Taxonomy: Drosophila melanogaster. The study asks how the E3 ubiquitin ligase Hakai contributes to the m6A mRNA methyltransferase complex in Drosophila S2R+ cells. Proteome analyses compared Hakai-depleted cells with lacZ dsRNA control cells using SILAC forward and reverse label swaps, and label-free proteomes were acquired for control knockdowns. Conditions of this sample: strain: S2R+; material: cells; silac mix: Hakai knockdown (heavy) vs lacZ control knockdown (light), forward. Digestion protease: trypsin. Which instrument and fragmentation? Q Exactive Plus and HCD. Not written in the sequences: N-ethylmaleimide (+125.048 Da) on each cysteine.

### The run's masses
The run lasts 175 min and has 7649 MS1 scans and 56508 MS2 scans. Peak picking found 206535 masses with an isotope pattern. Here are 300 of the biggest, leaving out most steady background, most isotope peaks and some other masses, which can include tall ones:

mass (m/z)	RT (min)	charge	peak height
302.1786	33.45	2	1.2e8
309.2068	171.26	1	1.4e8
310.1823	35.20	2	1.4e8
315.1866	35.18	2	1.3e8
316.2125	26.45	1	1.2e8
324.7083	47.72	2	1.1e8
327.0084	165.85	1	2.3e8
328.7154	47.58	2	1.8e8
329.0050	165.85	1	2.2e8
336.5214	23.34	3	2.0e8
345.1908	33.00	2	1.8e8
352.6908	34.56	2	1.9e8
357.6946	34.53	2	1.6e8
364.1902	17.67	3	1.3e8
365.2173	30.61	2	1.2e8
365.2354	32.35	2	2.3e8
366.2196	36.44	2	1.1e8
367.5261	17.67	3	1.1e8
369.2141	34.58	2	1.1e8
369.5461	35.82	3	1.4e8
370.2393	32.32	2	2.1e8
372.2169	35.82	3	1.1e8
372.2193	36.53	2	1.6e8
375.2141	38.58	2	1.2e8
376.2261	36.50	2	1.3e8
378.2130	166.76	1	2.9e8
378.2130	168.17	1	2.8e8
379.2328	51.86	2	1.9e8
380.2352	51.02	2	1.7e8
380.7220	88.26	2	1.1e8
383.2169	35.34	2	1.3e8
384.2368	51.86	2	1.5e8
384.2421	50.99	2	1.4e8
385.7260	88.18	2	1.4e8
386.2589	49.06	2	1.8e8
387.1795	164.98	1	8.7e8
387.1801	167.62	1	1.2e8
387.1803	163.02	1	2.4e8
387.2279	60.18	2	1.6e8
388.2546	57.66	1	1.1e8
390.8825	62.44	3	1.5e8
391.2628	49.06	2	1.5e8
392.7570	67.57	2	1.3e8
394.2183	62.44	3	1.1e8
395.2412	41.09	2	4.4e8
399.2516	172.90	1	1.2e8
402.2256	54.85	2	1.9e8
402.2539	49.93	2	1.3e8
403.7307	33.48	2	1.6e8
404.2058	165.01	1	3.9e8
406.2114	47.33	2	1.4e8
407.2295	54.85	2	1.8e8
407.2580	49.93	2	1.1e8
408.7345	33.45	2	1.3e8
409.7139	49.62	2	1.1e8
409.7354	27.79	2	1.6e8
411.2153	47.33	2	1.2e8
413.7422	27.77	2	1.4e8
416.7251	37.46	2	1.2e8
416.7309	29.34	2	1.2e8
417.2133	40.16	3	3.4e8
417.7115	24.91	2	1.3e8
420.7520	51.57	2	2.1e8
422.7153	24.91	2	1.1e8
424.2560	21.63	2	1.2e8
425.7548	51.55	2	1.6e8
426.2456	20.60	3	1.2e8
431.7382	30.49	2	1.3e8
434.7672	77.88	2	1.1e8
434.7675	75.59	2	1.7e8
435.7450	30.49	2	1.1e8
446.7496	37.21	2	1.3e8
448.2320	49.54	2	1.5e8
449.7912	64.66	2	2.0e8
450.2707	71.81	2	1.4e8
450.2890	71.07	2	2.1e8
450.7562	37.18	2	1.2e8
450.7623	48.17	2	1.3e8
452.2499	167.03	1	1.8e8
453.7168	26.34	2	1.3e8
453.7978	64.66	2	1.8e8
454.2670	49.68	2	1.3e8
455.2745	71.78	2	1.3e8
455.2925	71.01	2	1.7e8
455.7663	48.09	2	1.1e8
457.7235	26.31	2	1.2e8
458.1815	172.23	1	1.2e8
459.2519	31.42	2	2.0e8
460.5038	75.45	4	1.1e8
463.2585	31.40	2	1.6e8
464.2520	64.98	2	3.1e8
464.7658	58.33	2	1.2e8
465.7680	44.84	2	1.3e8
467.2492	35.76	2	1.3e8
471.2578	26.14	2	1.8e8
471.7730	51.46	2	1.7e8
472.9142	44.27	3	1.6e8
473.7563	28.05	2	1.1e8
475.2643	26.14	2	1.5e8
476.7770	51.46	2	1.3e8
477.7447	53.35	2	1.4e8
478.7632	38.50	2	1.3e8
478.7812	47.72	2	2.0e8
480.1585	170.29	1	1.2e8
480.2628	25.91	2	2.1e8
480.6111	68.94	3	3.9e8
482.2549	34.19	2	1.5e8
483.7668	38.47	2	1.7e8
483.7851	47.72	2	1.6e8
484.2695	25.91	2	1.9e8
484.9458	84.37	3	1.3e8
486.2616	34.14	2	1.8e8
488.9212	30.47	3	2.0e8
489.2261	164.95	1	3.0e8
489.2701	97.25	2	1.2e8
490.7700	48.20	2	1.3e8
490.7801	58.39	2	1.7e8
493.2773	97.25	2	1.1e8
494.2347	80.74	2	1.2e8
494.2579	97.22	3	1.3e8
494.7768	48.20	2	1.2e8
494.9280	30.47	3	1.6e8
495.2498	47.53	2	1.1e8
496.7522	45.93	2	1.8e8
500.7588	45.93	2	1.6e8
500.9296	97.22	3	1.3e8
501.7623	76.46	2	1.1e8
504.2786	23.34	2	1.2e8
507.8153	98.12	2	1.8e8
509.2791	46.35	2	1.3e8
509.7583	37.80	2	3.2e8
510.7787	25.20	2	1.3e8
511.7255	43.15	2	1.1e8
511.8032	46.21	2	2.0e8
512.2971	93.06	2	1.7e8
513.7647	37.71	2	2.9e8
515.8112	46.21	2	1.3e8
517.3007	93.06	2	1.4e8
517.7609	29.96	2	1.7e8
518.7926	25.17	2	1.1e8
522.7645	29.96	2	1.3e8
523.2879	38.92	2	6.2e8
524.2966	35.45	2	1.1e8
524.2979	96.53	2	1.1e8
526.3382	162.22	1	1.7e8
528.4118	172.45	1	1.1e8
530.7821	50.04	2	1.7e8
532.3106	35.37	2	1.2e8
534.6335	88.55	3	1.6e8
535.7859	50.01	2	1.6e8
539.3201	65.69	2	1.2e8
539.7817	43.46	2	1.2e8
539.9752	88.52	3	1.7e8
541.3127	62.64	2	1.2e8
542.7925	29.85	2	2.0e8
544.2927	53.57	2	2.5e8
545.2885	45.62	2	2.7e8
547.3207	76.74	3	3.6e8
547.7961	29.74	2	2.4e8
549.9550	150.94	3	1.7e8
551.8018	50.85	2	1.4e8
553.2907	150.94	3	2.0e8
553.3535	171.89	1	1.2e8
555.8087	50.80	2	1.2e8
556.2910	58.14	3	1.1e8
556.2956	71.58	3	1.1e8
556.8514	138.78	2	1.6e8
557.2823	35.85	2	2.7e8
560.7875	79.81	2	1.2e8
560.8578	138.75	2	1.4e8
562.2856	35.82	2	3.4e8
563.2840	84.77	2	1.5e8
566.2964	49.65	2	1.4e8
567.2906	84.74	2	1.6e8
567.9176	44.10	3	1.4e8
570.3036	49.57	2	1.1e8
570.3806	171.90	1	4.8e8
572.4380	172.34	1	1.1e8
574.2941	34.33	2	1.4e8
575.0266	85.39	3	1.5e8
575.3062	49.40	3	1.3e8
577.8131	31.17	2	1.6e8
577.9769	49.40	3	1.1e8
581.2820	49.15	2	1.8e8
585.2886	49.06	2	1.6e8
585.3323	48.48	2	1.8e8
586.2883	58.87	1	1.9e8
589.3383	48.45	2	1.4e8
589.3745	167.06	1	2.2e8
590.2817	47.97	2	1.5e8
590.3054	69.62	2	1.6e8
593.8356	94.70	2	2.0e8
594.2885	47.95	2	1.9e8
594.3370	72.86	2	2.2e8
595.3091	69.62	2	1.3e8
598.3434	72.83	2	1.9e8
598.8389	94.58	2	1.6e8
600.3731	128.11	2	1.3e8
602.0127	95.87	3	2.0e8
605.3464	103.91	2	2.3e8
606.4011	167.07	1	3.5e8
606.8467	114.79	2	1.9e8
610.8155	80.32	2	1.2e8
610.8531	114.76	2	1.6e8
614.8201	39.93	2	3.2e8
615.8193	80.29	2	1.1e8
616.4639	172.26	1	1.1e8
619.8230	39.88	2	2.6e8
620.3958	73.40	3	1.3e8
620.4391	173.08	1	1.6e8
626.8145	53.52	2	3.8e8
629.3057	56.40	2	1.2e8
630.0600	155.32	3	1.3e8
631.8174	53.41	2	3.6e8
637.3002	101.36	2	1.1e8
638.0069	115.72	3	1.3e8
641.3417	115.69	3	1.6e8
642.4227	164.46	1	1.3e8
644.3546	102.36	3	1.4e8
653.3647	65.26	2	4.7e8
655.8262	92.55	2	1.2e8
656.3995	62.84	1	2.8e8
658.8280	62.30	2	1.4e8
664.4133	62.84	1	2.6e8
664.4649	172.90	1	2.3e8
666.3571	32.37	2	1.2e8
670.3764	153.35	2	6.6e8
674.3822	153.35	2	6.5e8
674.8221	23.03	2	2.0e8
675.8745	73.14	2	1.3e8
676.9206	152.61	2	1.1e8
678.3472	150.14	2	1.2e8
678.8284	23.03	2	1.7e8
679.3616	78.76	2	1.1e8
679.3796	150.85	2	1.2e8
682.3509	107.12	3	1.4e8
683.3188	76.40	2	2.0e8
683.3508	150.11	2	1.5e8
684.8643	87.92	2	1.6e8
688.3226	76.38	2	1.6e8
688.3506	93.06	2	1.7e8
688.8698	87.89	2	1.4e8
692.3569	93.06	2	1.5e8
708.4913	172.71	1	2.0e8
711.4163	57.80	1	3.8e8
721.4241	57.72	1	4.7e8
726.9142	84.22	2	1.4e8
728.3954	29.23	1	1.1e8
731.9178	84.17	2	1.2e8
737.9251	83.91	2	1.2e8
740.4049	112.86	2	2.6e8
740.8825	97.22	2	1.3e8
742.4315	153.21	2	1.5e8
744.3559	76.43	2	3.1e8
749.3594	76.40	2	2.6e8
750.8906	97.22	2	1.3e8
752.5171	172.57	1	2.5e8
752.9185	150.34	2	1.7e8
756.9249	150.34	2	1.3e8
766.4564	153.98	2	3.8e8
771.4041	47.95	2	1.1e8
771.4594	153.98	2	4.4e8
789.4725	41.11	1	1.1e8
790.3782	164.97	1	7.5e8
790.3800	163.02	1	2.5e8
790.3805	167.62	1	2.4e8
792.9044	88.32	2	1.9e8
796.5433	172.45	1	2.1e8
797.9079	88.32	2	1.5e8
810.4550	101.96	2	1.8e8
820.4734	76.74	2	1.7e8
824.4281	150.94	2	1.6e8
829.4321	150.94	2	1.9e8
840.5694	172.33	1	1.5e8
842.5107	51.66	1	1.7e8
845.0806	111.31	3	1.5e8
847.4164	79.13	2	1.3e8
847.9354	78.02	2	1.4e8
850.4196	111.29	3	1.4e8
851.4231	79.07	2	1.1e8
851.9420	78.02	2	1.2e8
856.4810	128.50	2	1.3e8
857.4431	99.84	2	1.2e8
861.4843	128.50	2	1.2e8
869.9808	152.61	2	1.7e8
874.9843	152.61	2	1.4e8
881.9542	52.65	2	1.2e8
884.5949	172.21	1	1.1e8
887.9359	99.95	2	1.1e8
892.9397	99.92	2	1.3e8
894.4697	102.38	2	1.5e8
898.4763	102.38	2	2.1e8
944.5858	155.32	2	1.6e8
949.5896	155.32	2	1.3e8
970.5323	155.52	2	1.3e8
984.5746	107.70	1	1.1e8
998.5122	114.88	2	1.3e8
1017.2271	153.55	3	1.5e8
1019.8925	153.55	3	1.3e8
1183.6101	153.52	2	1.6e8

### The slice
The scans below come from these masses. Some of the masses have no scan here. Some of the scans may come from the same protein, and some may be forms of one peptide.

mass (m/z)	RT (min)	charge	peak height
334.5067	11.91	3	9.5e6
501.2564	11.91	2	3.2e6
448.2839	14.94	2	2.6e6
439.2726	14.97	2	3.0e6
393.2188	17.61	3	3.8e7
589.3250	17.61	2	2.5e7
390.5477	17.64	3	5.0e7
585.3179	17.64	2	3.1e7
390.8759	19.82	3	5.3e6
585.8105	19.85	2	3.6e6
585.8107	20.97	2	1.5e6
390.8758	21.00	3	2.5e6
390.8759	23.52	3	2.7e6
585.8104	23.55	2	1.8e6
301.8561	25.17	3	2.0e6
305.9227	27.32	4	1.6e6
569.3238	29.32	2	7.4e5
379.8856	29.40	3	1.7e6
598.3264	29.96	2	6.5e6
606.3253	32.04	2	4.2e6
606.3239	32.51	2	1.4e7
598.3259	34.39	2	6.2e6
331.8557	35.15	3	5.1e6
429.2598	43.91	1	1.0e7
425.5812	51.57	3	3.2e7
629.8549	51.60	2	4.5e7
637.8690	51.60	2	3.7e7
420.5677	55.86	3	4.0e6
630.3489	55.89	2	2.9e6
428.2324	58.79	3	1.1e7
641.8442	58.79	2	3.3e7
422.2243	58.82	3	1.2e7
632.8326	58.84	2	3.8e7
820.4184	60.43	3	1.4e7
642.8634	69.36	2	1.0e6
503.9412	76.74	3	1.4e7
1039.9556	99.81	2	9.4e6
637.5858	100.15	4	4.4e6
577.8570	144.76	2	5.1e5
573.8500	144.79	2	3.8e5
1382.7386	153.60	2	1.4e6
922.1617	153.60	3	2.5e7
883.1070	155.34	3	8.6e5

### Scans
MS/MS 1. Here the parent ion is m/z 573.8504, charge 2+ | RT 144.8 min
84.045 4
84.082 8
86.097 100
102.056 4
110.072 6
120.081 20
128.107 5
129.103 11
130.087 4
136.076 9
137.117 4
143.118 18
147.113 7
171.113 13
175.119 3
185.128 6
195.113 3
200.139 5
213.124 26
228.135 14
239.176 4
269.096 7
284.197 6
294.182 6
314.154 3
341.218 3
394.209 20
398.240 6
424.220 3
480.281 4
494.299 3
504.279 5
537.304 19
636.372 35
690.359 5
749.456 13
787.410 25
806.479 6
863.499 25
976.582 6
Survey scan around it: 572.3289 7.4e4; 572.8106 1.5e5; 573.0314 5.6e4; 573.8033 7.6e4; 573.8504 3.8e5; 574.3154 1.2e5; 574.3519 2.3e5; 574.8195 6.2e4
Match: GLINIVGSVFK, 0.99
Protein: Retrovirus-related Env polyprotein from copia-like transposable element 17.6 (env, P04283)
Fragment annotation: imm(L/I) 86.097 | y6 636.372 | y8 863.499 | imm(F) 120.081 | y5 537.304 | a2 143.118 | int. IN 228.135 | b2 171.113 | y7 749.456 | y1-H2O 129.103 | imm(K-NH3) 84.082 | y1 147.113 | y9 976.582 | b3 284.197 | b4 398.240 | y2 294.182 | int. IN-CO 200.139 | y4 480.281 | y1-NH3 130.087 | int. LIN 341.218 | b5-NH3 494.299

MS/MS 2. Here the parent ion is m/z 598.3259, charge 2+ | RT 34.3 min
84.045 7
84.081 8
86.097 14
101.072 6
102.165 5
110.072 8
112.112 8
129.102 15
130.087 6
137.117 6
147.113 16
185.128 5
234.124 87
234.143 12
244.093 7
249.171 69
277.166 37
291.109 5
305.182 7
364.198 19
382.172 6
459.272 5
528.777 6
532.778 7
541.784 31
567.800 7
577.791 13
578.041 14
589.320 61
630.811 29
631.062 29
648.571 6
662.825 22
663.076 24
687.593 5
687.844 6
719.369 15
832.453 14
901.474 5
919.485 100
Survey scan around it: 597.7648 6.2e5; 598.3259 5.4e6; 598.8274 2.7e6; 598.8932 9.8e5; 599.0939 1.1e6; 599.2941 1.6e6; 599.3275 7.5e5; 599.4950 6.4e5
Match: [Delta:H(2)C(2)]-IHSINATQASK, 0.85
Protein: transketolase (Tkt, Q9VHN7)
Fragment annotation: y9 919.485 | a2 249.171 | prec-H2O++ 589.320 | b2 277.166 | b3 364.198 | y1 147.113 | y7 719.369 | y1-H2O 129.102 | imm(L/I) 86.097 | y8 832.453 | y2 234.143 | imm(H) 110.072 | a1 112.112 | imm(K-NH3) 84.081 | y3 305.182 | imm(Q-NH3) 84.045 | y10++ 528.777 | y1-NH3 130.087 | imm(Q) 101.072 | b4-H2O 459.272 | y9-H2O 901.474

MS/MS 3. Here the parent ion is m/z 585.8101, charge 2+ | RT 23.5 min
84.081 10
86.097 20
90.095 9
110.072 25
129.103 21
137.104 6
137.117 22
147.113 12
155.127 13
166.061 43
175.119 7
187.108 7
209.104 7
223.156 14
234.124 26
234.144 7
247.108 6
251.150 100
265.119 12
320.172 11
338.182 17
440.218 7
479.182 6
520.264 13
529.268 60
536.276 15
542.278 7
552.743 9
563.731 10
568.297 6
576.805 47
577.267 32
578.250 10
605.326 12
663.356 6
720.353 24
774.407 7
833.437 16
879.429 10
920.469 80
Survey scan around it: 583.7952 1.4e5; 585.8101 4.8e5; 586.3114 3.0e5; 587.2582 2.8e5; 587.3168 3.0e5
Match: IHSIN[Deamidated]ATQASK, 0.95
Protein: transketolase (Tkt, Q9VHN7)
Fragment annotation: b2 251.150 | y9 920.469 | y10++ 529.268 | prec-H2O++ 576.805 | imm(H) 110.072 | y7 720.353 | y1-H2O 129.103 | imm(L/I) 86.097 | b3 338.182 | y8 833.437 | a2 223.156 | y10-H2O++ 520.264 | y6 605.326 | y1 147.113 | b3-H2O 320.172 | imm(K-NH3) 84.081 | y2 234.144

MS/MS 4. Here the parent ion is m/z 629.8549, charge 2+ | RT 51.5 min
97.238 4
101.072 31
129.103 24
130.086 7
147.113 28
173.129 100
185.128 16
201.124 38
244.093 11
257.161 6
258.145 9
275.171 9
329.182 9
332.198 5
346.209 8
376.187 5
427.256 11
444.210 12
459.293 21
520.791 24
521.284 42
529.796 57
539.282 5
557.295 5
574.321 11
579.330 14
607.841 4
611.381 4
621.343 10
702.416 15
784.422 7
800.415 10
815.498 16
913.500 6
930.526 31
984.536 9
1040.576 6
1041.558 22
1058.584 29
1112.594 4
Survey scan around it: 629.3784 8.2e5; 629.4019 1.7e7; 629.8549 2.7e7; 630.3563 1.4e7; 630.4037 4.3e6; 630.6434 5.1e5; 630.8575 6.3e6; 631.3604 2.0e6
Match: TVQDLKDLAQK, 0.99
Protein: transketolase (Tkt, Q9VHN7)
Fragment annotation: a2 173.129 | y9++ 529.796 | y9-NH3++ 521.284 | b2 201.124 | imm(Q) 101.072 | y8 930.526 | y9 1058.584 | y1 147.113 | y9-H2O++ 520.791 | y1-H2O 129.103 | y9-NH3 1041.558 | y4 459.293 | int. LA 185.128 | y7 815.498 | y6 702.416 | y10++ 579.330 | b4 444.210 | int. QD 244.093 | y5 574.321 | b7 800.415 | prec-NH3++ 621.343 | y2 275.171 | y2-NH3 258.145 | b3 329.182 | b9 984.536 | y3 346.209 | y1-NH3 130.086 | b8 913.500 | y2-H2O 257.161 | y9-H2O 1040.576 | b5-H2O 539.282 | b5 557.295 | b10 1112.594

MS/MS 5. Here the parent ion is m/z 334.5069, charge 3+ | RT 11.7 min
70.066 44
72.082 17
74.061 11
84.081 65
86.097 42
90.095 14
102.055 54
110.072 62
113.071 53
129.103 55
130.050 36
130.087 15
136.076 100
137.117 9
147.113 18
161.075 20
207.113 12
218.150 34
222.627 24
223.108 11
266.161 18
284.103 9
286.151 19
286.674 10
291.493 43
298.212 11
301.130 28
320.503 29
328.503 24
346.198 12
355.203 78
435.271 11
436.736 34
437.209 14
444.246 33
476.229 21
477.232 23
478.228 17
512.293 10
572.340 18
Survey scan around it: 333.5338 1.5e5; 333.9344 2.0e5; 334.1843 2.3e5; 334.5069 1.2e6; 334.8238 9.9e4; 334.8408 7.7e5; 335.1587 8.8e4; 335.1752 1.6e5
Match: [Acetyl]-SYHKPEAK, 0.99
Protein: transketolase (Tkt, Q9VHN7)
Fragment annotation: imm(Y) 136.076 | y6++ 355.203 | imm(K-NH3) 84.081 | imm(H) 110.072 | y1-H2O 129.103 | a1 102.055 | imm(P) 70.066 | y7+++ 291.493 | b1 130.050 | y7++ 436.736 | y2 218.150 | y4 444.246 | int. YH 301.130 | prec-H2O+++ 328.503 | y4++ 222.627 | int. HK 266.161 | y1 147.113 | y5 572.340 | y1-NH3 130.087 | y6-H2O++ 346.198 | y1++ 74.061 | y5++ 286.674

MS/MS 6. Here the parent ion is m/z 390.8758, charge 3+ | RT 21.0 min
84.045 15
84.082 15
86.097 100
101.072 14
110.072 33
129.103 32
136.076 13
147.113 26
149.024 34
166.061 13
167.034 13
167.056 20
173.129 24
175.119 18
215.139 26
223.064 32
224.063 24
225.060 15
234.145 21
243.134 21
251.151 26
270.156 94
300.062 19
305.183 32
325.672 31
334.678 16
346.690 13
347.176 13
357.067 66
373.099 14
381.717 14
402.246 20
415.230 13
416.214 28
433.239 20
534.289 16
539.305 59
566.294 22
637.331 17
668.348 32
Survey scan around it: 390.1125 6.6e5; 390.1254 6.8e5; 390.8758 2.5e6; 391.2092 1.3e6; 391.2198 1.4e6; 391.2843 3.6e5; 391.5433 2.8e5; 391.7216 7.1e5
Same neutral mass as scan 3, in a different charge state, but 2 min earlier. The peaks in common include that scan's b2, y1 and y2.
Match: IHSIN[Deamidated]ATQASK, 0.95
Protein: transketolase (Tkt, Q9VHN7)
Fragment annotation: imm(L/I) 86.097 | imm(H) 110.072 | y3 305.183 | y1-H2O 129.103 | y4-NH3 416.214 | b2 251.151 | y1 147.113 | b5 566.294 | y2 234.145 | y4 433.239 | b6 637.331 | y5 534.289 | imm(K-NH3) 84.082 | imm(Q-NH3) 84.045 | imm(Q) 101.072 | y4-H2O 415.230

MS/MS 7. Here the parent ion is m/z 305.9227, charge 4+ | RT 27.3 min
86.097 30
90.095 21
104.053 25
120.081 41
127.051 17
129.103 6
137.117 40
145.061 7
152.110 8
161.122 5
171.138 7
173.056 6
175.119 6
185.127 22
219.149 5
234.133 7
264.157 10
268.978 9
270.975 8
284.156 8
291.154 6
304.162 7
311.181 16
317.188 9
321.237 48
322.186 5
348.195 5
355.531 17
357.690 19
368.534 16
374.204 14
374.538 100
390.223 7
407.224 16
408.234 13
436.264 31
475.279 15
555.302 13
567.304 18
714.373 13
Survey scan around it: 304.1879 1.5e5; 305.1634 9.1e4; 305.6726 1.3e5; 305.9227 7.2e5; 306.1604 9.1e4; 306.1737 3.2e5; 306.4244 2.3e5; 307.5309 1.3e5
Match: none found

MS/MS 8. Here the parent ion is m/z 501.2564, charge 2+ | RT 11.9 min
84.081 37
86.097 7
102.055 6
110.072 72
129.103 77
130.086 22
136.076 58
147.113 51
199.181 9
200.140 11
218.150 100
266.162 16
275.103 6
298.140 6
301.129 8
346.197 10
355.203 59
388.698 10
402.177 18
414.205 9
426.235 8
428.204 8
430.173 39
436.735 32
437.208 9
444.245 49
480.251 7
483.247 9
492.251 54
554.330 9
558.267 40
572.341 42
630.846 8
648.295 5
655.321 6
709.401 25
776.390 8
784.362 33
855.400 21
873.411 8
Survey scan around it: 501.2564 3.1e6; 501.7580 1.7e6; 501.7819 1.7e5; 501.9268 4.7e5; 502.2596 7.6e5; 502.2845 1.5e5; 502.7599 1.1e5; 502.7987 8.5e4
The same neutral mass as scan 5, at another charge and at about the same time. The peaks in common include that scan's y1, y2, y4, y5, y6++ and y7++.
Match: [Acetyl]-SYHKPEAK, 0.99
Protein: transketolase (Tkt, Q9VHN7)
Fragment annotation: y2 218.150 | y1-H2O 129.103 | imm(H) 110.072 | y6++ 355.203 | imm(Y) 136.076 | prec-H2O++ 492.251 | y1 147.113 | y4 444.245 | y5 572.341 | b4 558.267 | b3 430.173 | imm(K-NH3) 84.081 | b6 784.362 | y7++ 436.735 | y6 709.401 | y1-NH3 130.086 | b7 855.400 | a3 402.177 | int. HK 266.162 | y2-H2O 200.140 | y6-H2O++ 346.197 | y5-H2O 554.330 | y4-H2O 426.235 | b7++ 428.204 | int. YH 301.129 | int. PEA 298.140 | b2-H2O 275.103 | b5 655.321 | a1 102.055

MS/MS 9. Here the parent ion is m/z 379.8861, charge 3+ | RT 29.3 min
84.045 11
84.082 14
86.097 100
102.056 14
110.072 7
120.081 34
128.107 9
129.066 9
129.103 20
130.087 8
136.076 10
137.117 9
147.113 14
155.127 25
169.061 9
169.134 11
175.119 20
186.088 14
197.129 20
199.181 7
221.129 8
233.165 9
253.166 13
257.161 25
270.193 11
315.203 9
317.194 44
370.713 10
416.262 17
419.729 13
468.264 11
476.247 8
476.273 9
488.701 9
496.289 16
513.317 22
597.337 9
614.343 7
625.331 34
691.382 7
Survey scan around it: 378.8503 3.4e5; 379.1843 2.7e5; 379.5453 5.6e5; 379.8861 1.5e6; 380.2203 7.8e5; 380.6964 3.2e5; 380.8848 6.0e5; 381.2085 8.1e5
Match: SVLFFQQLR, 0.98
Protein: transketolase (Tkt, Q9VHN7)
Fragment annotation: imm(L/I) 86.097 | imm(F) 120.081 | y1 175.119 | y3 416.262 | y6++ 419.729 | y2-H2O 270.193 | imm(Q-NH3) 84.045 | y7++ 476.273 | y5 691.382

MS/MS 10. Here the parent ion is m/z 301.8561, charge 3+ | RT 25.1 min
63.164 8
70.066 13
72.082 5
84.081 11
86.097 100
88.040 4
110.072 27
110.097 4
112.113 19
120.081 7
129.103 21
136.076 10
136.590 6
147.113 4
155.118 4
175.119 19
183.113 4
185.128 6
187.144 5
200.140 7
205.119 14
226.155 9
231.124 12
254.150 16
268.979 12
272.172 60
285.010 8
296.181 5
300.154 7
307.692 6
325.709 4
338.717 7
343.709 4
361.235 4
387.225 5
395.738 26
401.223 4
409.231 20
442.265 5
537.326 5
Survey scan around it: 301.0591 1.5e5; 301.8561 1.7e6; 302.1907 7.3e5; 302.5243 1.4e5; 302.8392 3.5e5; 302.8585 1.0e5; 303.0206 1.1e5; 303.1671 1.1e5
Match: [Delta:H(2)C(2)]-LNLKHPR, 0.70
Protein: transketolase (Tkt, Q9VHN7), if the peptide is right
Fragment annotation: imm(L/I) 86.097 | y2 272.172 | imm(H) 110.072 | y3 409.231 | a1 112.113 | y1 175.119 | b2 254.150 | y3++ 205.119 | imm(P) 70.066 | imm(K-NH3) 84.081 | a2 226.155 | y2++ 136.590 | b5-H2O++ 307.692 | prec-NH3+++ 296.181 | y4 537.326 | y5++ 325.709

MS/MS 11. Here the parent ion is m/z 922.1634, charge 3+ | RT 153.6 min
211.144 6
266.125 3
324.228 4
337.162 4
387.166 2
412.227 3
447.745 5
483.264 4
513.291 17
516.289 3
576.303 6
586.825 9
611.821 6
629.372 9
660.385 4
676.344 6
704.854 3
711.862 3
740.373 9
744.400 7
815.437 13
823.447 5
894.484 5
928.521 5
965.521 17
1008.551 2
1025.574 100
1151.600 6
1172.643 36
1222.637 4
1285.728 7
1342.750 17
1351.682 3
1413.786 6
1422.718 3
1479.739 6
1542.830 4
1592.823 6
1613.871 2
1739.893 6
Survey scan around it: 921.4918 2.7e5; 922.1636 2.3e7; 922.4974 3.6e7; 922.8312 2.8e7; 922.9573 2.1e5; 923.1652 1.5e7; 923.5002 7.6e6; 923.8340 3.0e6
Match: GHAAPILYAAWAEAGLFPIADLNNLR, 0.99
Protein: transketolase (Tkt, Q9VHN7)
Fragment annotation: y9 1025.574 | y10 1172.643 | b10 965.521 | y12 1342.750 | y9++ 513.291 | y7 815.437 | y10++ 586.825 | y5 629.372 | b15++ 740.373 | y6 744.400 | y11 1285.728 | int. PI 211.144 | b11 1151.600 | y13 1413.786 | b12++ 611.821 | b13++ 676.344 | b15 1479.739 | b16 1592.823 | b17 1739.893 | b11++ 576.303 | y8 928.521 | b9++ 447.745 | b9 894.484 | b8 823.447 | b12 1222.637 | b7 660.385 | int. PIL 324.228 | b10++ 483.264 | b4 337.162 | y14 1542.830 | b14++ 711.862 | b8++ 412.227 | y4 516.289 | b14 1422.718 | b13 1351.682 | b3 266.125 | y9-NH3 1008.551 | int. WAE 387.166 | y15 1613.871

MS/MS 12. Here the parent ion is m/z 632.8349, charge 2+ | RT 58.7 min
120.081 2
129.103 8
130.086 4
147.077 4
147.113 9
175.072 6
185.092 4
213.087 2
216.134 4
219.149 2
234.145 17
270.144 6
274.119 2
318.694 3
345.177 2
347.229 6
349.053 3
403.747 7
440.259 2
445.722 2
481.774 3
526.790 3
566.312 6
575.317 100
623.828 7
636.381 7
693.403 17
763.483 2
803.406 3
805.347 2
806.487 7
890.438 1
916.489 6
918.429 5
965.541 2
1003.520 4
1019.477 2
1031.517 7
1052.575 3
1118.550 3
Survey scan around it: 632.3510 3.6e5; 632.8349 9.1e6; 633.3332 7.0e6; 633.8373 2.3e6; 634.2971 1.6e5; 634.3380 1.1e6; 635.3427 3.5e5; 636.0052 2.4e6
Match: DPSSDRFILSK, 0.99
Protein: transketolase (Tkt, Q9VHN7)
Fragment annotation: y10++ 575.317 | y2 234.145 | y1 147.113 | y1-H2O 129.103 | prec-H2O++ 623.828 | b9 1031.517 | y10-H2O++ 566.312 | int. SS 175.072 | y3 347.229 | b8 918.429 | y2-H2O 216.134 | y1-NH3 130.086 | a2 185.092 | int. SS-CO 147.077 | a9 1003.520 | b10 1118.550 | y9++ 526.790 | y9 1052.575 | y8 965.541 | b7 805.347 | imm(F) 120.081 | y6 763.483 | b2 213.087 | a8 890.438

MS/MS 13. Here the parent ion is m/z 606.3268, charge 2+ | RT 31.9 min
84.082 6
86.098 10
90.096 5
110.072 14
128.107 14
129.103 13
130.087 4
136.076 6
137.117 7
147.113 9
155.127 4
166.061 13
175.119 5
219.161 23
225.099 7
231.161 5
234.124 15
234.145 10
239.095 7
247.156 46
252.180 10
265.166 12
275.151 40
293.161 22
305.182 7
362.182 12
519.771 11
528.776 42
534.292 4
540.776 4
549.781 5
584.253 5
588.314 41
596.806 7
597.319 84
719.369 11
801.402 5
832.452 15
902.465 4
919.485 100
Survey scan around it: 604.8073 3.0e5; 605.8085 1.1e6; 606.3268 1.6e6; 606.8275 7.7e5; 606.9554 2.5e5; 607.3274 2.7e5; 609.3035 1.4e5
Compared with scan 2, this peptide measures about 16.00 Da heavier. Recurring here: scan 2's y1, y2, y3, y7, y8, y9 and y10++. Moved by the same mass: that scan's b2 to 293.161.
Match: [Acetyl]-IHSINATQASK, 0.85
Protein: transketolase (Tkt, Q9VHN7)
Fragment annotation: y9 919.485 | prec-H2O++ 597.319 | y10++ 528.776 | b2-H2O 275.151 | b2 293.161 | y8 832.452 | a1 128.107 | imm(H) 110.072 | y1-H2O 129.103 | b3-H2O 362.182 | a2 265.166 | y7 719.369 | y10-H2O++ 519.771 | imm(L/I) 86.098 | y2 234.145 | y1 147.113 | int. HS 225.099 | y3 305.182 | imm(K-NH3) 84.082 | y9-NH3 902.465 | y1-NH3 130.087 | y5 534.292

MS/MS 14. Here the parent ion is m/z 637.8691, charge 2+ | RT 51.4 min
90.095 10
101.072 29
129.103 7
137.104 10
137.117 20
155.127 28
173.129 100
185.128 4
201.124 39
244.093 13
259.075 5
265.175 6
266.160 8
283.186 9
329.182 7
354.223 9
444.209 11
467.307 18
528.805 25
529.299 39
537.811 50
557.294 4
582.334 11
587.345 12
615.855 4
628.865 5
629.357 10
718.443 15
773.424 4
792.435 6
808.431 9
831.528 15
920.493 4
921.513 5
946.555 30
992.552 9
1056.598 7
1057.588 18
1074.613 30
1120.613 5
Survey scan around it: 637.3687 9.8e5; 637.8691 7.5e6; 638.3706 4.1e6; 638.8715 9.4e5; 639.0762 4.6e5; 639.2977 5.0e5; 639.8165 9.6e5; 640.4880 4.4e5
Relative to scan 4, the neutral mass is about 16.03 Da heavier. Shared peaks include that scan's b2, b3, b4 and b5. Moved by the same mass, divided by the ion's charge: scan 4's y6 to 718.443, y7 to 831.528, y8 to 946.555, y9 to 1074.613, y9++ to 537.811.
Match: TVQDLK[Label:13C(6)15N(2)]DLAQK[Label:13C(6)15N(2)], 0.99
Protein: transketolase (Tkt, Q9VHN7)
Fragment annotation: a2 173.129 | y9++ 537.811 | b2 201.124 | y9-NH3++ 529.299 | y9 1074.613 | y8 946.555 | imm(Q) 101.072 | y1 155.127 | y9-H2O++ 528.805 | y1-H2O 137.117 | y4 467.307 | y9-NH3 1057.588 | y7 831.528 | y6 718.443 | int. QD 244.093 | y10++ 587.345 | y5 582.334 | b4 444.209 | prec-NH3++ 629.357 | b7 808.431 | y2 283.186 | y3 354.223 | b9 992.552 | y2-NH3 266.160 | b3 329.182 | y9-H2O 1056.598 | y2-H2O 265.175 | b8 921.513 | b10 1120.613 | prec-H2O++ 628.865 | b5 557.294 | int. LA 185.128

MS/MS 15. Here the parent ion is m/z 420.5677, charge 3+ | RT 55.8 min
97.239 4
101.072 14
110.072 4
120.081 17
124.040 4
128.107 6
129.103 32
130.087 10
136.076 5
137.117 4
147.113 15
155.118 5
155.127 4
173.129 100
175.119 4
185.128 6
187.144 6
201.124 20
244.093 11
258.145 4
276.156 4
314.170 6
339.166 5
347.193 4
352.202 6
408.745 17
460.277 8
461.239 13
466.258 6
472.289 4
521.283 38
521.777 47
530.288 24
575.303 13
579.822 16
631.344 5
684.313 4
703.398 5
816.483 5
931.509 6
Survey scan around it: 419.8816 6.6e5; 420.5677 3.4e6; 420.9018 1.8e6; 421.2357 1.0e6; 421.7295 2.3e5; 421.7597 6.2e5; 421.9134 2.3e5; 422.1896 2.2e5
Compared with scan 4, the neutral mass is about 0.99 Da heavier. Shared peaks include scan 4's b2 and y1. Shifted by that mass: scan 4's y2 to 276.156, y3 to 347.193, y4 to 460.277, y5 to 575.303, y6 to 703.398.
Match: TVQDLKDLAQ[Deamidated]K, 0.99
Protein: transketolase (Tkt, Q9VHN7)
Fragment annotation: a2 173.129 | y9-NH3++ 521.777 | y9-H2O++ 521.283 | y1-H2O 129.103 | y9++ 530.288 | b2 201.124 | y7++ 408.745 | y10++ 579.822 | y1 147.113 | imm(Q) 101.072 | y5 575.303 | int. QD 244.093 | y1-NH3 130.087 | y4 460.277 | y6++ 352.202 | y8++ 466.258 | int. LA 185.128 | y8 931.509 | int. LAQ[Deamidated] 314.170 | y7 816.483 | y6 703.398 | y3 347.193 | y2 276.156 | y2-H2O 258.145

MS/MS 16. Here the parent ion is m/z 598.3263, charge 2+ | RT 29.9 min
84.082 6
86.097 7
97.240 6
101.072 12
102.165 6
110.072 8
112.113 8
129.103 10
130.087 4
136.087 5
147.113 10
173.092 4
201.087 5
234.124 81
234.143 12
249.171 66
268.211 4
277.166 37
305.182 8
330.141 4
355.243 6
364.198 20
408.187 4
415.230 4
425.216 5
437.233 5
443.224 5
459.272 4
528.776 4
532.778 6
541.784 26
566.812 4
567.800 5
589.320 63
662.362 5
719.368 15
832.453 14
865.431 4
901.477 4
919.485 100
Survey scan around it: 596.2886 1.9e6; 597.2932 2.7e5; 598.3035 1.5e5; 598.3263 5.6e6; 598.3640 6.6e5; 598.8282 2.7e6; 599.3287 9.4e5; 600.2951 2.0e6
The same precursor as scan 2, but 4 min earlier. Shared peaks include scan 2's b3, y1, y2, y3, y7, y8, y9 and y10++.
Match: [Delta:H(2)C(2)]-IHSINATQASK, 0.80
Protein: transketolase (Tkt, Q9VHN7), if the peptide is right
Fragment annotation: y9 919.485 | a2 249.171 | prec-H2O++ 589.320 | b2 277.166 | b3 364.198 | y7 719.368 | y8 832.453 | y2 234.143 | imm(Q) 101.072 | y1-H2O 129.103 | y1 147.113 | y3 305.182 | imm(H) 110.072 | a1 112.113 | imm(L/I) 86.097 | imm(K-NH3) 84.082 | b6 662.362 | b8-H2O++ 437.233 | b4-H2O 459.272 | y4-H2O 415.230 | int. AT 173.092 | y10++ 528.776 | y1-NH3 130.087 | y9-H2O 901.477

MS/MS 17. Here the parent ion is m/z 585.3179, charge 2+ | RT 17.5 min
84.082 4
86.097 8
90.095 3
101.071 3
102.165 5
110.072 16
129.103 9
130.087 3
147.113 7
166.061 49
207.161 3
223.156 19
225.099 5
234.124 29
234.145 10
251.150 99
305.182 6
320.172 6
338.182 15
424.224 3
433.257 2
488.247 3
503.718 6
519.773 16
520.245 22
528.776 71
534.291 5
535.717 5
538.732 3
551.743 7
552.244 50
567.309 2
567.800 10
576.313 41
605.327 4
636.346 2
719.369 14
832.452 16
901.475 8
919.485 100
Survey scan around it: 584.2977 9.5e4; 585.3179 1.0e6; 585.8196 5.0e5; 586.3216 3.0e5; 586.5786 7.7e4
Against scan 6, this peptide measures about 0.98 Da lighter. The peaks in common include scan 6's b2, y1, y2, y3 and y5. Moved by the same mass: that scan's b6 to 636.346.
Match: IHSINATQASK, 0.99
Protein: transketolase (Tkt, Q9VHN7)
Fragment annotation: y9 919.485 | b2 251.150 | y10++ 528.776 | prec-H2O++ 576.313 | a2 223.156 | y10-H2O++ 519.773 | y8 832.452 | imm(H) 110.072 | b3 338.182 | y7 719.369 | y2 234.145 | y1-H2O 129.103 | y9-H2O 901.475 | imm(L/I) 86.097 | y1 147.113 | b3-H2O 320.172 | y3 305.182 | int. HS 225.099 | y5 534.291 | imm(K-NH3) 84.082 | y6 605.327 | b8-H2O++ 424.224 | imm(Q) 101.071 | y1-NH3 130.087 | b6 636.346 | b4-H2O 433.257

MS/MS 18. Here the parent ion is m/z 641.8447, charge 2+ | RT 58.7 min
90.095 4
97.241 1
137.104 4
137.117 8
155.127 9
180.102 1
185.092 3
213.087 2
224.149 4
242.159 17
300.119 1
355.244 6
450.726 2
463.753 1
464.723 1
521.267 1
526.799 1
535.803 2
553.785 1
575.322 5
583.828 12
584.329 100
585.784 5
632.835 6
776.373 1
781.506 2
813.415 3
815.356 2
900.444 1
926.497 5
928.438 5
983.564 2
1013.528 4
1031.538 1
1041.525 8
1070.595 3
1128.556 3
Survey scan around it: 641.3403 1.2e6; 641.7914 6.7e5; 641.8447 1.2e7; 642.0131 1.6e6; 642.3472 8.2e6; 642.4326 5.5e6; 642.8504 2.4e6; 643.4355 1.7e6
Compared with scan 12, the neutral mass is about 18.02 Da heavier. The peaks in common include scan 12's b2. Shifted by that mass, divided by the ion's charge: scan 12's y6 to 781.506, y8 to 983.564, y9 to 1070.595, y9++ to 535.803, y10++ to 584.329.
Match: DPSSDR[Label:13C(6)15N(4)]FILSK[Label:13C(6)15N(2)], 0.99
Protein: transketolase (Tkt, Q9VHN7)
Fragment annotation: y10++ 584.329 | y2 242.159 | y1 155.127 | b9 1041.525 | y1-H2O 137.117 | prec-H2O++ 632.835 | y3 355.244 | y10-H2O++ 575.322 | b8 928.438 | y2-H2O 224.149 | a9 1013.528 | a2 185.092 | b10 1128.556 | y9 1070.595 | y8 983.564 | y9++ 535.803 | b2 213.087 | y6 781.506 | b7 815.356 | b9++ 521.267 | b8++ 464.723 | b3 300.119 | a8 900.444 | y9-H2O++ 526.799

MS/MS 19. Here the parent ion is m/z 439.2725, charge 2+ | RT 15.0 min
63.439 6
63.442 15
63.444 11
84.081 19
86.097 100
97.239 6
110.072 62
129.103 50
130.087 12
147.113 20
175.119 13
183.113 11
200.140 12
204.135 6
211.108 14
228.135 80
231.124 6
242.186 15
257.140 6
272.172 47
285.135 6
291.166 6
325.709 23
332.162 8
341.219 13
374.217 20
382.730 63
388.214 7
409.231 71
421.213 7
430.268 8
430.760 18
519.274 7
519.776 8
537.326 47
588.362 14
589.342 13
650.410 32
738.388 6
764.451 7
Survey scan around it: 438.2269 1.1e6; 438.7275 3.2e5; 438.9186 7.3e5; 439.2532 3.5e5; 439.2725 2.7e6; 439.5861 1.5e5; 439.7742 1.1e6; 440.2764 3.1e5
Match: LNLKHPR, 0.99
Protein: transketolase (Tkt, Q9VHN7)
Fragment annotation: imm(L/I) 86.097 | b2 228.135 | y3 409.231 | y6++ 382.730 | imm(H) 110.072 | y4 537.326 | y2 272.172 | y5 650.410 | y5++ 325.709 | y6-NH3++ 374.217 | imm(K-NH3) 84.081 | prec-NH3++ 430.760 | int. LK 242.186 | b2-NH3 211.108 | b5-H2O 588.362 | b3 341.219 | y1 175.119 | b5-NH3 589.342 | a2 200.140 | prec-H2O++ 430.268 | y6 764.451

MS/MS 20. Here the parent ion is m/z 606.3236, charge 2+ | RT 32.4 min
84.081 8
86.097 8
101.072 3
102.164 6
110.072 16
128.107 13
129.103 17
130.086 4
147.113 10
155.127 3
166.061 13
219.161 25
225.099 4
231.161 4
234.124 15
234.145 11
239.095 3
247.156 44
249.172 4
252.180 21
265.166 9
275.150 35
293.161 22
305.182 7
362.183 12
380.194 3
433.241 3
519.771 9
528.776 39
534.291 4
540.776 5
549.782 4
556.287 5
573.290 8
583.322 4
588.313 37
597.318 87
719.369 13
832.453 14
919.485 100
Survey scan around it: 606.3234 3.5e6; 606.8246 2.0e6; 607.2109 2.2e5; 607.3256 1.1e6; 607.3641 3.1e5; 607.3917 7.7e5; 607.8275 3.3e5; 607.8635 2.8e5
The same precursor as scan 13 and at about the same time. Recurring here: scan 13's y1, y2, y3, y5, y7, y8, y9 and y10++.
Match: [Acetyl]-IHSINATQASK, 0.85
Protein: transketolase (Tkt, Q9VHN7)
Fragment annotation: y9 919.485 | prec-H2O++ 597.318 | y10++ 528.776 | b2-H2O 275.150 | b2 293.161 | y1-H2O 129.103 | imm(H) 110.072 | y8 832.453 | y7 719.369 | a1 128.107 | b3-H2O 362.183 | y2 234.145 | y1 147.113 | a2 265.166 | y10-H2O++ 519.771 | imm(L/I) 86.097 | imm(K-NH3) 84.081 | y3 305.182 | y5 534.291 | y1-NH3 130.086 | int. HS 225.099 | y4 433.241 | imm(Q) 101.072 | b3 380.194

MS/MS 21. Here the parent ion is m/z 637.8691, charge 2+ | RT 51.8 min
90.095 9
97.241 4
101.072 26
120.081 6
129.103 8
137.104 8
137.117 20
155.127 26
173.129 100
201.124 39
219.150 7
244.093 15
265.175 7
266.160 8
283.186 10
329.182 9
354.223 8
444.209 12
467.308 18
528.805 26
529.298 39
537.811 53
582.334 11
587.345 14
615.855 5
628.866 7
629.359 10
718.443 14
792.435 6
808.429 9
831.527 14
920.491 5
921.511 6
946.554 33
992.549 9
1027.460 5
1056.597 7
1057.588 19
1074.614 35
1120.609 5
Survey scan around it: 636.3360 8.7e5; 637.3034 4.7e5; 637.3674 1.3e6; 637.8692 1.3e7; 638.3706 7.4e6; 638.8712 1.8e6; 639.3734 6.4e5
The same precursor as scan 14 and at about the same time. Recurring here: scan 14's y4, y5, y6, y7, y8, y9, y9++ and y10++.
Match: TVQDLK[Label:13C(6)15N(2)]DLAQK[Label:13C(6)15N(2)], 0.99
Protein: transketolase (Tkt, Q9VHN7)
Fragment annotation: a2 173.129 | y9++ 537.811 | y9-NH3++ 529.298 | b2 201.124 | y9 1074.614 | y8 946.554 | y9-H2O++ 528.805 | y1 155.127 | imm(Q) 101.072 | y1-H2O 137.117 | y9-NH3 1057.588 | y4 467.308 | int. QD 244.093 | y10++ 587.345 | y7 831.527 | y6 718.443 | b4 444.209 | y5 582.334 | prec-NH3++ 629.359 | y2 283.186 | b3 329.182 | b7 808.429 | b9 992.549 | y2-NH3 266.160 | y3 354.223 | prec-H2O++ 628.866 | y9-H2O 1056.597 | y2-H2O 265.175 | b8 921.511 | b10 1120.609

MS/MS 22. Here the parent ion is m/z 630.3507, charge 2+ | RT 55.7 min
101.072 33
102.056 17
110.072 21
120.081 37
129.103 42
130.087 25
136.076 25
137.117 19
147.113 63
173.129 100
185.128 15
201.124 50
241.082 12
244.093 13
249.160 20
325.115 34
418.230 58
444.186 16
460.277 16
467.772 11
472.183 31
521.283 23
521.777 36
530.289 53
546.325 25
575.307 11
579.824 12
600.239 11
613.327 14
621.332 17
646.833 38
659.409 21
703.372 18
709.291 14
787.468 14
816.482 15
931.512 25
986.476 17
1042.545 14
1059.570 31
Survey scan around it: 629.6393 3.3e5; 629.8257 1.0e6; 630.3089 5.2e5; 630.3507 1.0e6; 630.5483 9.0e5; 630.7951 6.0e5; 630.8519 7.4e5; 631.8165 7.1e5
The same neutral mass as scan 15, at another charge and at about the same time. Recurring here: that scan's b2, y1, y4, y5, y7, y8, y9++ and y10++.
Match: TVQDLKDLAQ[Deamidated]K, 0.98
Protein: transketolase (Tkt, Q9VHN7)
Fragment annotation: a2 173.129 | y1 147.113 | y9++ 530.289 | b2 201.124 | y1-H2O 129.103 | y9-NH3++ 521.777 | imm(Q) 101.072 | y9 1059.570 | y1-NH3 130.087 | y8 931.512 | y9-H2O++ 521.283 | y4 460.277 | int. LA 185.128 | y7 816.482 | y9-NH3 1042.545 | int. QD 244.093 | y10++ 579.824 | y5 575.307

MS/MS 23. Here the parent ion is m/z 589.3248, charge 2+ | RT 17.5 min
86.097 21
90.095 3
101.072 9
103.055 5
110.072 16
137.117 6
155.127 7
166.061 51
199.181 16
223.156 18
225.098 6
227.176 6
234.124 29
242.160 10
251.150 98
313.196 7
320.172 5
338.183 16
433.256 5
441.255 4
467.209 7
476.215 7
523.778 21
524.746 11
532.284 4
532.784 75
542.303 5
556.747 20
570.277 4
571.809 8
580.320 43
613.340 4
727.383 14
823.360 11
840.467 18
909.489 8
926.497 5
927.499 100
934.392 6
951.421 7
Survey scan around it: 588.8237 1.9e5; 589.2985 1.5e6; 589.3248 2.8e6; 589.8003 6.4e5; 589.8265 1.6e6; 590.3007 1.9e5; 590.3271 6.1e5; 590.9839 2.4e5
Compared with scan 17, the neutral mass is about 8.01 Da heavier. The peaks in common include scan 17's b2 and b3. Shifted by that mass: that scan's y1 to 155.127, y2 to 242.160, y3 to 313.196, y5 to 542.303, y6 to 613.340.
Match: IHSINATQASK[Label:13C(6)15N(2)], 0.99
Protein: transketolase (Tkt, Q9VHN7)
Fragment annotation: y9 927.499 | b2 251.150 | y10++ 532.784 | prec-H2O++ 580.320 | y10-H2O++ 523.778 | imm(L/I) 86.097 | a2 223.156 | y8 840.467 | b3 338.183 | imm(H) 110.072 | y7 727.383 | y2 242.160 | imm(Q) 101.072 | y9-H2O 909.489 | y3 313.196 | y1 155.127 | y1-H2O 137.117 | int. HS 225.098 | b3-H2O 320.172 | y5 542.303 | b4-H2O 433.256 | y6 613.340 | y4 441.255

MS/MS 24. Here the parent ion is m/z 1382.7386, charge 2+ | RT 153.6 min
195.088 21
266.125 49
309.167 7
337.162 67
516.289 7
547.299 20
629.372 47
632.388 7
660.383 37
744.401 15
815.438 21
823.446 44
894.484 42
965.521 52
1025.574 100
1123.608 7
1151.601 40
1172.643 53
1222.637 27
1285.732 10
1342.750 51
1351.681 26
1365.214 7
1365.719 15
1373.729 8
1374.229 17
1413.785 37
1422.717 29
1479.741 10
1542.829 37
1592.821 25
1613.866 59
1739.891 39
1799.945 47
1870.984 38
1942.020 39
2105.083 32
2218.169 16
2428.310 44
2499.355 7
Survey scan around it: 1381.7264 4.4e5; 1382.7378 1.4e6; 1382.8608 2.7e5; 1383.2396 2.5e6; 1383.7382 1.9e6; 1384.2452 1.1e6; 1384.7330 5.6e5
Same neutral mass as scan 11, in a different charge state and at about the same time. Shared peaks include that scan's y7, y9, y10, y11, y12, y13, y14 and y15.
Match: GHAAPILYAAWAEAGLFPIADLNNLR, 0.99
Protein: transketolase (Tkt, Q9VHN7)
Fragment annotation: y9 1025.574 | b4 337.162 | y15 1613.866 | y10 1172.643 | b10 965.521 | y12 1342.750 | b3 266.125 | y16 1799.945 | y5 629.372 | b8 823.446 | y22 2428.310 | b9 894.484 | b11 1151.601 | y18 1942.020 | b17 1739.891 | y17 1870.984 | y13 1413.785 | y14 1542.829 | b7 660.383 | y19 2105.083 | b14 1422.717 | b12 1222.637 | b13 1351.681 | b16 1592.821 | y7 815.438 | b2 195.088 | b6 547.299 | prec-NH3++ 1374.229 | y20 2218.169 | y6 744.401 | y11 1285.732 | b15 1479.741 | prec-H2O++ 1373.729 | y23 2499.355 | y4 516.289 | a11 1123.608 | a4 309.167 | a7 632.388

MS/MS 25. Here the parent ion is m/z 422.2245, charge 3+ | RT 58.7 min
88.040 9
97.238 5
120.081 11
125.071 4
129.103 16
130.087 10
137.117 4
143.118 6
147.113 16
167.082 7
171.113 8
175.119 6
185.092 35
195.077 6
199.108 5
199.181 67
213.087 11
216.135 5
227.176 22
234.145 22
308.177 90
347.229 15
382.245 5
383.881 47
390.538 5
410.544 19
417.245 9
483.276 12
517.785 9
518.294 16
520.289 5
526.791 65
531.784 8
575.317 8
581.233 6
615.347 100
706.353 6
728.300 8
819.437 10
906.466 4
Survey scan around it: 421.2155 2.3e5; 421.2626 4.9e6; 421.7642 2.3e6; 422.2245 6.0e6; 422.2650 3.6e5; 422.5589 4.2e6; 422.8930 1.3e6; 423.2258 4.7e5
The same neutral mass as scan 12, at another charge and at about the same time. Shared peaks include scan 12's b2, y1, y2, y3, y9++ and y10++.
Match: DPSSDRFILSK, 0.99
Protein: transketolase (Tkt, Q9VHN7)
Fragment annotation: y9++ 526.791 | y10+++ 383.881 | a2 185.092 | y2 234.145 | y1-H2O 129.103 | y1 147.113 | y3 347.229 | y8++ 483.276 | imm(F) 120.081 | b2 213.087 | y1-NH3 130.087 | a1 88.040 | y9-H2O++ 517.785 | y10++ 575.317 | b2-H2O 195.077 | y2-H2O 216.135 | y6++ 382.245

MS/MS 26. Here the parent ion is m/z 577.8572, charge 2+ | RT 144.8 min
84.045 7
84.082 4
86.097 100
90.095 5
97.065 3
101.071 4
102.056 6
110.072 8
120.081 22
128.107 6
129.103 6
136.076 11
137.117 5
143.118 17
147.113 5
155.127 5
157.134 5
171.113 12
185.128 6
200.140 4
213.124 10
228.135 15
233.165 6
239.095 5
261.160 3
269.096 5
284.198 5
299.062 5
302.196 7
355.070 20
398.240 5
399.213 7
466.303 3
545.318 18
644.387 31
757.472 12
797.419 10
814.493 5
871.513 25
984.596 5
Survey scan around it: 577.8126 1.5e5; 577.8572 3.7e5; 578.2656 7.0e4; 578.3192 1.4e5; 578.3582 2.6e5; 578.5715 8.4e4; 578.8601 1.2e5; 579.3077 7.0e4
Compared with scan 1, the neutral mass is about 8.01 Da heavier. Shared peaks include that scan's b2, b3 and b4. Shifted by that mass: scan 1's y1 to 155.127, y2 to 302.196, y5 to 545.318, y6 to 644.387, y7 to 757.472.
Match: GLINIVGSVFK[Label:13C(6)15N(2)], 0.99
Protein: Retrovirus-related Env polyprotein from copia-like transposable element 17.6 (env, P04283)
Fragment annotation: imm(L/I) 86.097 | y6 644.387 | y8 871.513 | imm(F) 120.081 | y5 545.318 | a2 143.118 | int. IN 228.135 | y7 757.472 | b2 171.113 | y2 302.196 | y9 984.596 | y1 155.127 | b4 398.240 | b3 284.198 | y1-H2O 137.117 | int. IN-CO 200.140

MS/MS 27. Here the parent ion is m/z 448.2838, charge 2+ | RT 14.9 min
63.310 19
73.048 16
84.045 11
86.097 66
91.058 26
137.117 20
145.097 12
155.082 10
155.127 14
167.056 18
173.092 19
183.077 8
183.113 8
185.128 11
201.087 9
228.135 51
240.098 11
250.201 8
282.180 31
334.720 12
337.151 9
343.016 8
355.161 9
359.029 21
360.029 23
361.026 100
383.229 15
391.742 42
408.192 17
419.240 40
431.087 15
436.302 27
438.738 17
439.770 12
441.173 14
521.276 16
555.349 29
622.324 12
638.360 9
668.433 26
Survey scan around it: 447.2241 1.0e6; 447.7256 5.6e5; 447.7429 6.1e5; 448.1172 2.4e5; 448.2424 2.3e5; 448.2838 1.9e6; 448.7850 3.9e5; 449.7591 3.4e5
Against scan 19, this peptide measures about 18.02 Da heavier. The peaks in common include that scan's b2. Moved by the same mass, divided by the ion's charge: that scan's y4 to 555.349, y5 to 668.433, y5++ to 334.720, y6++ to 391.742.
Match: LNLK[Label:13C(6)15N(2)]HPR[Label:13C(6)15N(4)], 0.99
Protein: transketolase (Tkt, Q9VHN7)
Fragment annotation: imm(L/I) 86.097 | b2 228.135 | y6++ 391.742 | y3 419.240 | y2 282.180 | y4 555.349 | y5 668.433 | y6-NH3++ 383.229 | prec-NH3++ 439.770 | y5++ 334.720 | y1 185.128

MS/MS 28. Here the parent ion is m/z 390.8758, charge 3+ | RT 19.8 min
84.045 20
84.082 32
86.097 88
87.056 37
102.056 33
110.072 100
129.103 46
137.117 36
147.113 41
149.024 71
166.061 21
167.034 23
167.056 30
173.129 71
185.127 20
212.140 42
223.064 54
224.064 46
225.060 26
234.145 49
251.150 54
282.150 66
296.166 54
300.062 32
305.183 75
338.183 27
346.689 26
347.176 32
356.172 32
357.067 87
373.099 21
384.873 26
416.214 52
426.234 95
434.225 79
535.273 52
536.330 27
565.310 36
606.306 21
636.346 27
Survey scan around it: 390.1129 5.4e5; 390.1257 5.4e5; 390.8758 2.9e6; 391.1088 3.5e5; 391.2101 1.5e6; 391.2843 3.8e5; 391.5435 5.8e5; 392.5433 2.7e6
The same precursor as scan 6. A modification may sit on another residue here, which would move the fragments between the two sites. Shared peaks include scan 6's b2, y1, y2 and y3.
Match: IHSINATQ[Deamidated]ASK, 0.99
Protein: transketolase (Tkt, Q9VHN7)
Fragment annotation: imm(H) 110.072 | imm(L/I) 86.097 | y4 434.225 | y3 305.183 | b2 251.150 | y5 535.273 | y4-H2O 416.214 | y2 234.145 | y1-H2O 129.103 | y1 147.113 | imm(N) 87.056 | b5 565.310 | imm(K-NH3) 84.082 | b3 338.183 | b6 636.346 | prec-H2O+++ 384.873 | y6 606.306

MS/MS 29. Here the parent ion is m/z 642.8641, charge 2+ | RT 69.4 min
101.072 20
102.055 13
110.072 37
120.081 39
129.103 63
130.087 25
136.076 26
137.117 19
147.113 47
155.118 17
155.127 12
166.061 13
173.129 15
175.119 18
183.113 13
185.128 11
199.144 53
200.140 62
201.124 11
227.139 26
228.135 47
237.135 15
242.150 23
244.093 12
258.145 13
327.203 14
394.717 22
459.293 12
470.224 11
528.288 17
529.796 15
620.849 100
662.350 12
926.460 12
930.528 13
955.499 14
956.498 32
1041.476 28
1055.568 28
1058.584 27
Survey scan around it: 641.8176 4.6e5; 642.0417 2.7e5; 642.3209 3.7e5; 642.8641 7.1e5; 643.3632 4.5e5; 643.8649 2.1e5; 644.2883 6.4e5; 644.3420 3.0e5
Against scan 4, this peptide measures about 26.02 Da heavier. Shared peaks include that scan's y1, y4, y8, y9 and y9++. Moved by the same mass: scan 4's b2 to 227.139, b4 to 470.224.
Match: [Delta:H(2)C(2)]-TVQDLKDLAQK, 0.65
Protein: transketolase (Tkt, Q9VHN7), if the peptide is right
Fragment annotation: y1-H2O 129.103 | a2 199.144 | y1 147.113 | y9 1058.584 | b2 227.139 | y1-NH3 130.087 | imm(Q) 101.072 | y9++ 529.796 | a3 327.203 | y8 930.528 | y2-NH3 258.145 | y4 459.293 | b4 470.224

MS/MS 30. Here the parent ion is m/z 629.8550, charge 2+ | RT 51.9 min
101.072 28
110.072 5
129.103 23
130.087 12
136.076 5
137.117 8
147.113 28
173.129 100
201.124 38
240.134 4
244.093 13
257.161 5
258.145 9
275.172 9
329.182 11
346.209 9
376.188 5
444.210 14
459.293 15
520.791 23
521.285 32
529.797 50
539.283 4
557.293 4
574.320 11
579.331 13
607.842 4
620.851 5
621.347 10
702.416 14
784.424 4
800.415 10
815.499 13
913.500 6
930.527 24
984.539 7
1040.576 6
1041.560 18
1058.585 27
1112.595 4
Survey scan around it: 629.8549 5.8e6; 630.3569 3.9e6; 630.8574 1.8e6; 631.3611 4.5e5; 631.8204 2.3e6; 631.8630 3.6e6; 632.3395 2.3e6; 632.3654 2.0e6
Same precursor as scan 4 and at about the same time. Recurring here: that scan's y4, y5, y6, y7, y8, y9, y9++ and y10++.
Match: TVQDLKDLAQK, 0.99
Protein: transketolase (Tkt, Q9VHN7)
Fragment annotation: a2 173.129 | y9++ 529.797 | b2 201.124 | y9-NH3++ 521.285 | imm(Q) 101.072 | y1 147.113 | y9 1058.585 | y8 930.527 | y9-H2O++ 520.791 | y1-H2O 129.103 | y9-NH3 1041.560 | y4 459.293 | b4 444.210 | y6 702.416 | y7 815.499 | y10++ 579.331 | int. QD 244.093 | y1-NH3 130.087 | y5 574.320 | b3 329.182 | b7 800.415 | prec-NH3++ 621.347 | y2-NH3 258.145 | y2 275.172 | y3 346.209 | b9 984.539 | b8 913.500 | y9-H2O 1040.576 | y2-H2O 257.161 | prec-H2O++ 620.851 | b10 1112.595 | b5-H2O 539.283 | b5 557.293

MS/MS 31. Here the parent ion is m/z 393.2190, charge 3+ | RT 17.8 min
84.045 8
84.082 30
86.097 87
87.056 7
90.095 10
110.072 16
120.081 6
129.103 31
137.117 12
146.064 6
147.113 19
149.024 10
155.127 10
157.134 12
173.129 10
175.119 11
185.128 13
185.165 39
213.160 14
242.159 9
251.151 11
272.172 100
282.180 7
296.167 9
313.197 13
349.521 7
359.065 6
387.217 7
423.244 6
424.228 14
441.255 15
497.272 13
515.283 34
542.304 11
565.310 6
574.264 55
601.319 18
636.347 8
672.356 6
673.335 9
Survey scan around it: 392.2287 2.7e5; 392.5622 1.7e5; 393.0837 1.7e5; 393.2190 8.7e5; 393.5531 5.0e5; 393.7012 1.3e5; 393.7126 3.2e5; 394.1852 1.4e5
Same neutral mass as scan 23, at another charge and at about the same time. Recurring here: scan 23's b2, y1, y2, y3, y4 and y5.
Match: IHSINATQASK[Label:13C(6)15N(2)], 0.99
Protein: transketolase (Tkt, Q9VHN7)
Fragment annotation: imm(L/I) 86.097 | imm(H) 110.072 | y4 441.255 | y4-NH3 424.228 | y3 313.197 | y1-H2O 137.117 | b2 251.151 | y5 542.304 | y1 155.127 | y2 242.159 | y3-NH3 296.167 | imm(Q-NH3) 84.045 | b6 636.347 | imm(N) 87.056 | prec-H2O+++ 387.217 | y4-H2O 423.244 | b5 565.310

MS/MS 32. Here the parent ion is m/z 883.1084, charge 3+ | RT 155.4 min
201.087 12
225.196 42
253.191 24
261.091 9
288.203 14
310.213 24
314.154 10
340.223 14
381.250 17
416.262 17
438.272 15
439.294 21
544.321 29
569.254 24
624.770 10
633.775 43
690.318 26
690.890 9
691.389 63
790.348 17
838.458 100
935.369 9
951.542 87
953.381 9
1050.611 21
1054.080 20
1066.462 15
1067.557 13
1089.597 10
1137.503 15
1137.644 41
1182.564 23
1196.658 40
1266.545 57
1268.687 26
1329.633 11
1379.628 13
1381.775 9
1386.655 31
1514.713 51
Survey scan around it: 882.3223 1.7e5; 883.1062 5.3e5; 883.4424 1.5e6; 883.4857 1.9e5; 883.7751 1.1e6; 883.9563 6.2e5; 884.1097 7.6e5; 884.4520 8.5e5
Match: SGHPTSCASIAEIMSVLFFQQLR, 0.99
Protein: transketolase (Tkt, Q9VHN7)
Fragment annotation: y6 838.458 | y7 951.542 | y5 691.389 | b12 1266.545 | b12++ 633.775 | y9 1137.644 | y4 544.321 | b13++ 690.318 | y10 1268.687 | b11++ 569.254 | y8 1050.611 | y3 416.262 | b15-H2O++ 790.348 | b11 1137.503 | b10 1066.462 | y2 288.203 | b13 1379.628 | int. AE 201.087 | b12-H2O++ 624.770 | y11 1381.775 | b9-H2O 935.369 | b9 953.381

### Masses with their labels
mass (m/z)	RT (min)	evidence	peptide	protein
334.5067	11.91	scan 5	[Acetyl]-SYHKPEAK	Tkt
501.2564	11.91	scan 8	[Acetyl]-SYHKPEAK	Tkt
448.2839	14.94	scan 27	LNLK[Label:13C(6)15N(2)]HPR[Label:13C(6)15N(4)]	Tkt
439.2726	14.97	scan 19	LNLKHPR	Tkt
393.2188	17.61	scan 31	IHSINATQASK[Label:13C(6)15N(2)]	Tkt
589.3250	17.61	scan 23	IHSINATQASK[Label:13C(6)15N(2)]	Tkt
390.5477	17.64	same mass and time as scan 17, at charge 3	IHSINATQASK	Tkt
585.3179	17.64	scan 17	IHSINATQASK	Tkt
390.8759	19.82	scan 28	IHSINATQ[Deamidated]ASK	Tkt
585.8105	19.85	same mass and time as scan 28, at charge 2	IHSINATQ[Deamidated]ASK	Tkt
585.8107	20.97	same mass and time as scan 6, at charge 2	IHSIN[Deamidated]ATQASK	Tkt
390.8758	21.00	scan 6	IHSIN[Deamidated]ATQASK	Tkt
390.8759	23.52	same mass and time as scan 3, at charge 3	IHSIN[Deamidated]ATQASK	Tkt
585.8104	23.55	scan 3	IHSIN[Deamidated]ATQASK	Tkt
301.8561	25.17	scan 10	[Delta:H(2)C(2)]-LNLKHPR (uncertain)	Tkt, if the peptide is right
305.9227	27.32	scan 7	unlabelled	-
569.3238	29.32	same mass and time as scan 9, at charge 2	SVLFFQQLR	Tkt
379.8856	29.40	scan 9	SVLFFQQLR	Tkt
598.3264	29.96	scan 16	[Delta:H(2)C(2)]-IHSINATQASK (uncertain)	Tkt, if the peptide is right
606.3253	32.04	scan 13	[Acetyl]-IHSINATQASK	Tkt
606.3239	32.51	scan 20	[Acetyl]-IHSINATQASK	Tkt
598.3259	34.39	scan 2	[Delta:H(2)C(2)]-IHSINATQASK	Tkt
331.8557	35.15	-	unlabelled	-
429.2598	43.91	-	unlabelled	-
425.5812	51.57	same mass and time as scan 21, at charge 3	TVQDLK[Label:13C(6)15N(2)]DLAQK[Label:13C(6)15N(2)]	Tkt
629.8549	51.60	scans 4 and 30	TVQDLKDLAQK	Tkt
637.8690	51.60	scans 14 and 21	TVQDLK[Label:13C(6)15N(2)]DLAQK[Label:13C(6)15N(2)]	Tkt
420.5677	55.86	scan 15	TVQDLKDLAQ[Deamidated]K	Tkt
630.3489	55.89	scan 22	TVQDLKDLAQ[Deamidated]K	Tkt
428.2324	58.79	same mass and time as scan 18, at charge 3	DPSSDR[Label:13C(6)15N(4)]FILSK[Label:13C(6)15N(2)]	Tkt
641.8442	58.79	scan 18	DPSSDR[Label:13C(6)15N(4)]FILSK[Label:13C(6)15N(2)]	Tkt
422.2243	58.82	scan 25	DPSSDRFILSK	Tkt
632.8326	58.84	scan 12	DPSSDRFILSK	Tkt
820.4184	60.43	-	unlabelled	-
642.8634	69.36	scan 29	[Delta:H(2)C(2)]-TVQDLKDLAQK (uncertain)	Tkt, if the peptide is right
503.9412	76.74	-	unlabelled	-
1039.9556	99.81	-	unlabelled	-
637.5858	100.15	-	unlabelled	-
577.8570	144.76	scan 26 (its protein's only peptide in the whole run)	GLINIVGSVFK[Label:13C(6)15N(2)]	env (rests on one peptide)
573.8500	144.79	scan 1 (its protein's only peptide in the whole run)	GLINIVGSVFK	env (rests on one peptide)
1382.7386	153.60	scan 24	GHAAPILYAAWAEAGLFPIADLNNLR	Tkt
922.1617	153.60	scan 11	GHAAPILYAAWAEAGLFPIADLNNLR	Tkt
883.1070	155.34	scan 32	SGHPTSCASIAEIMSVLFFQQLR	Tkt

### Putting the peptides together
- Scans 2, 3, 4, 5, 6, 8, 9, 11, 12, 13, 14, 15, 17, 18, 19, 20, 21, 22, 23, 24, 25, 27, 28, 30, 31 and 32: 8 peptides of transketolase (Tkt, Q9VHN7). These scans cover residues 2-20 and 23-100 of its 626 residues. Scans 10, 16 and 29 may belong here too.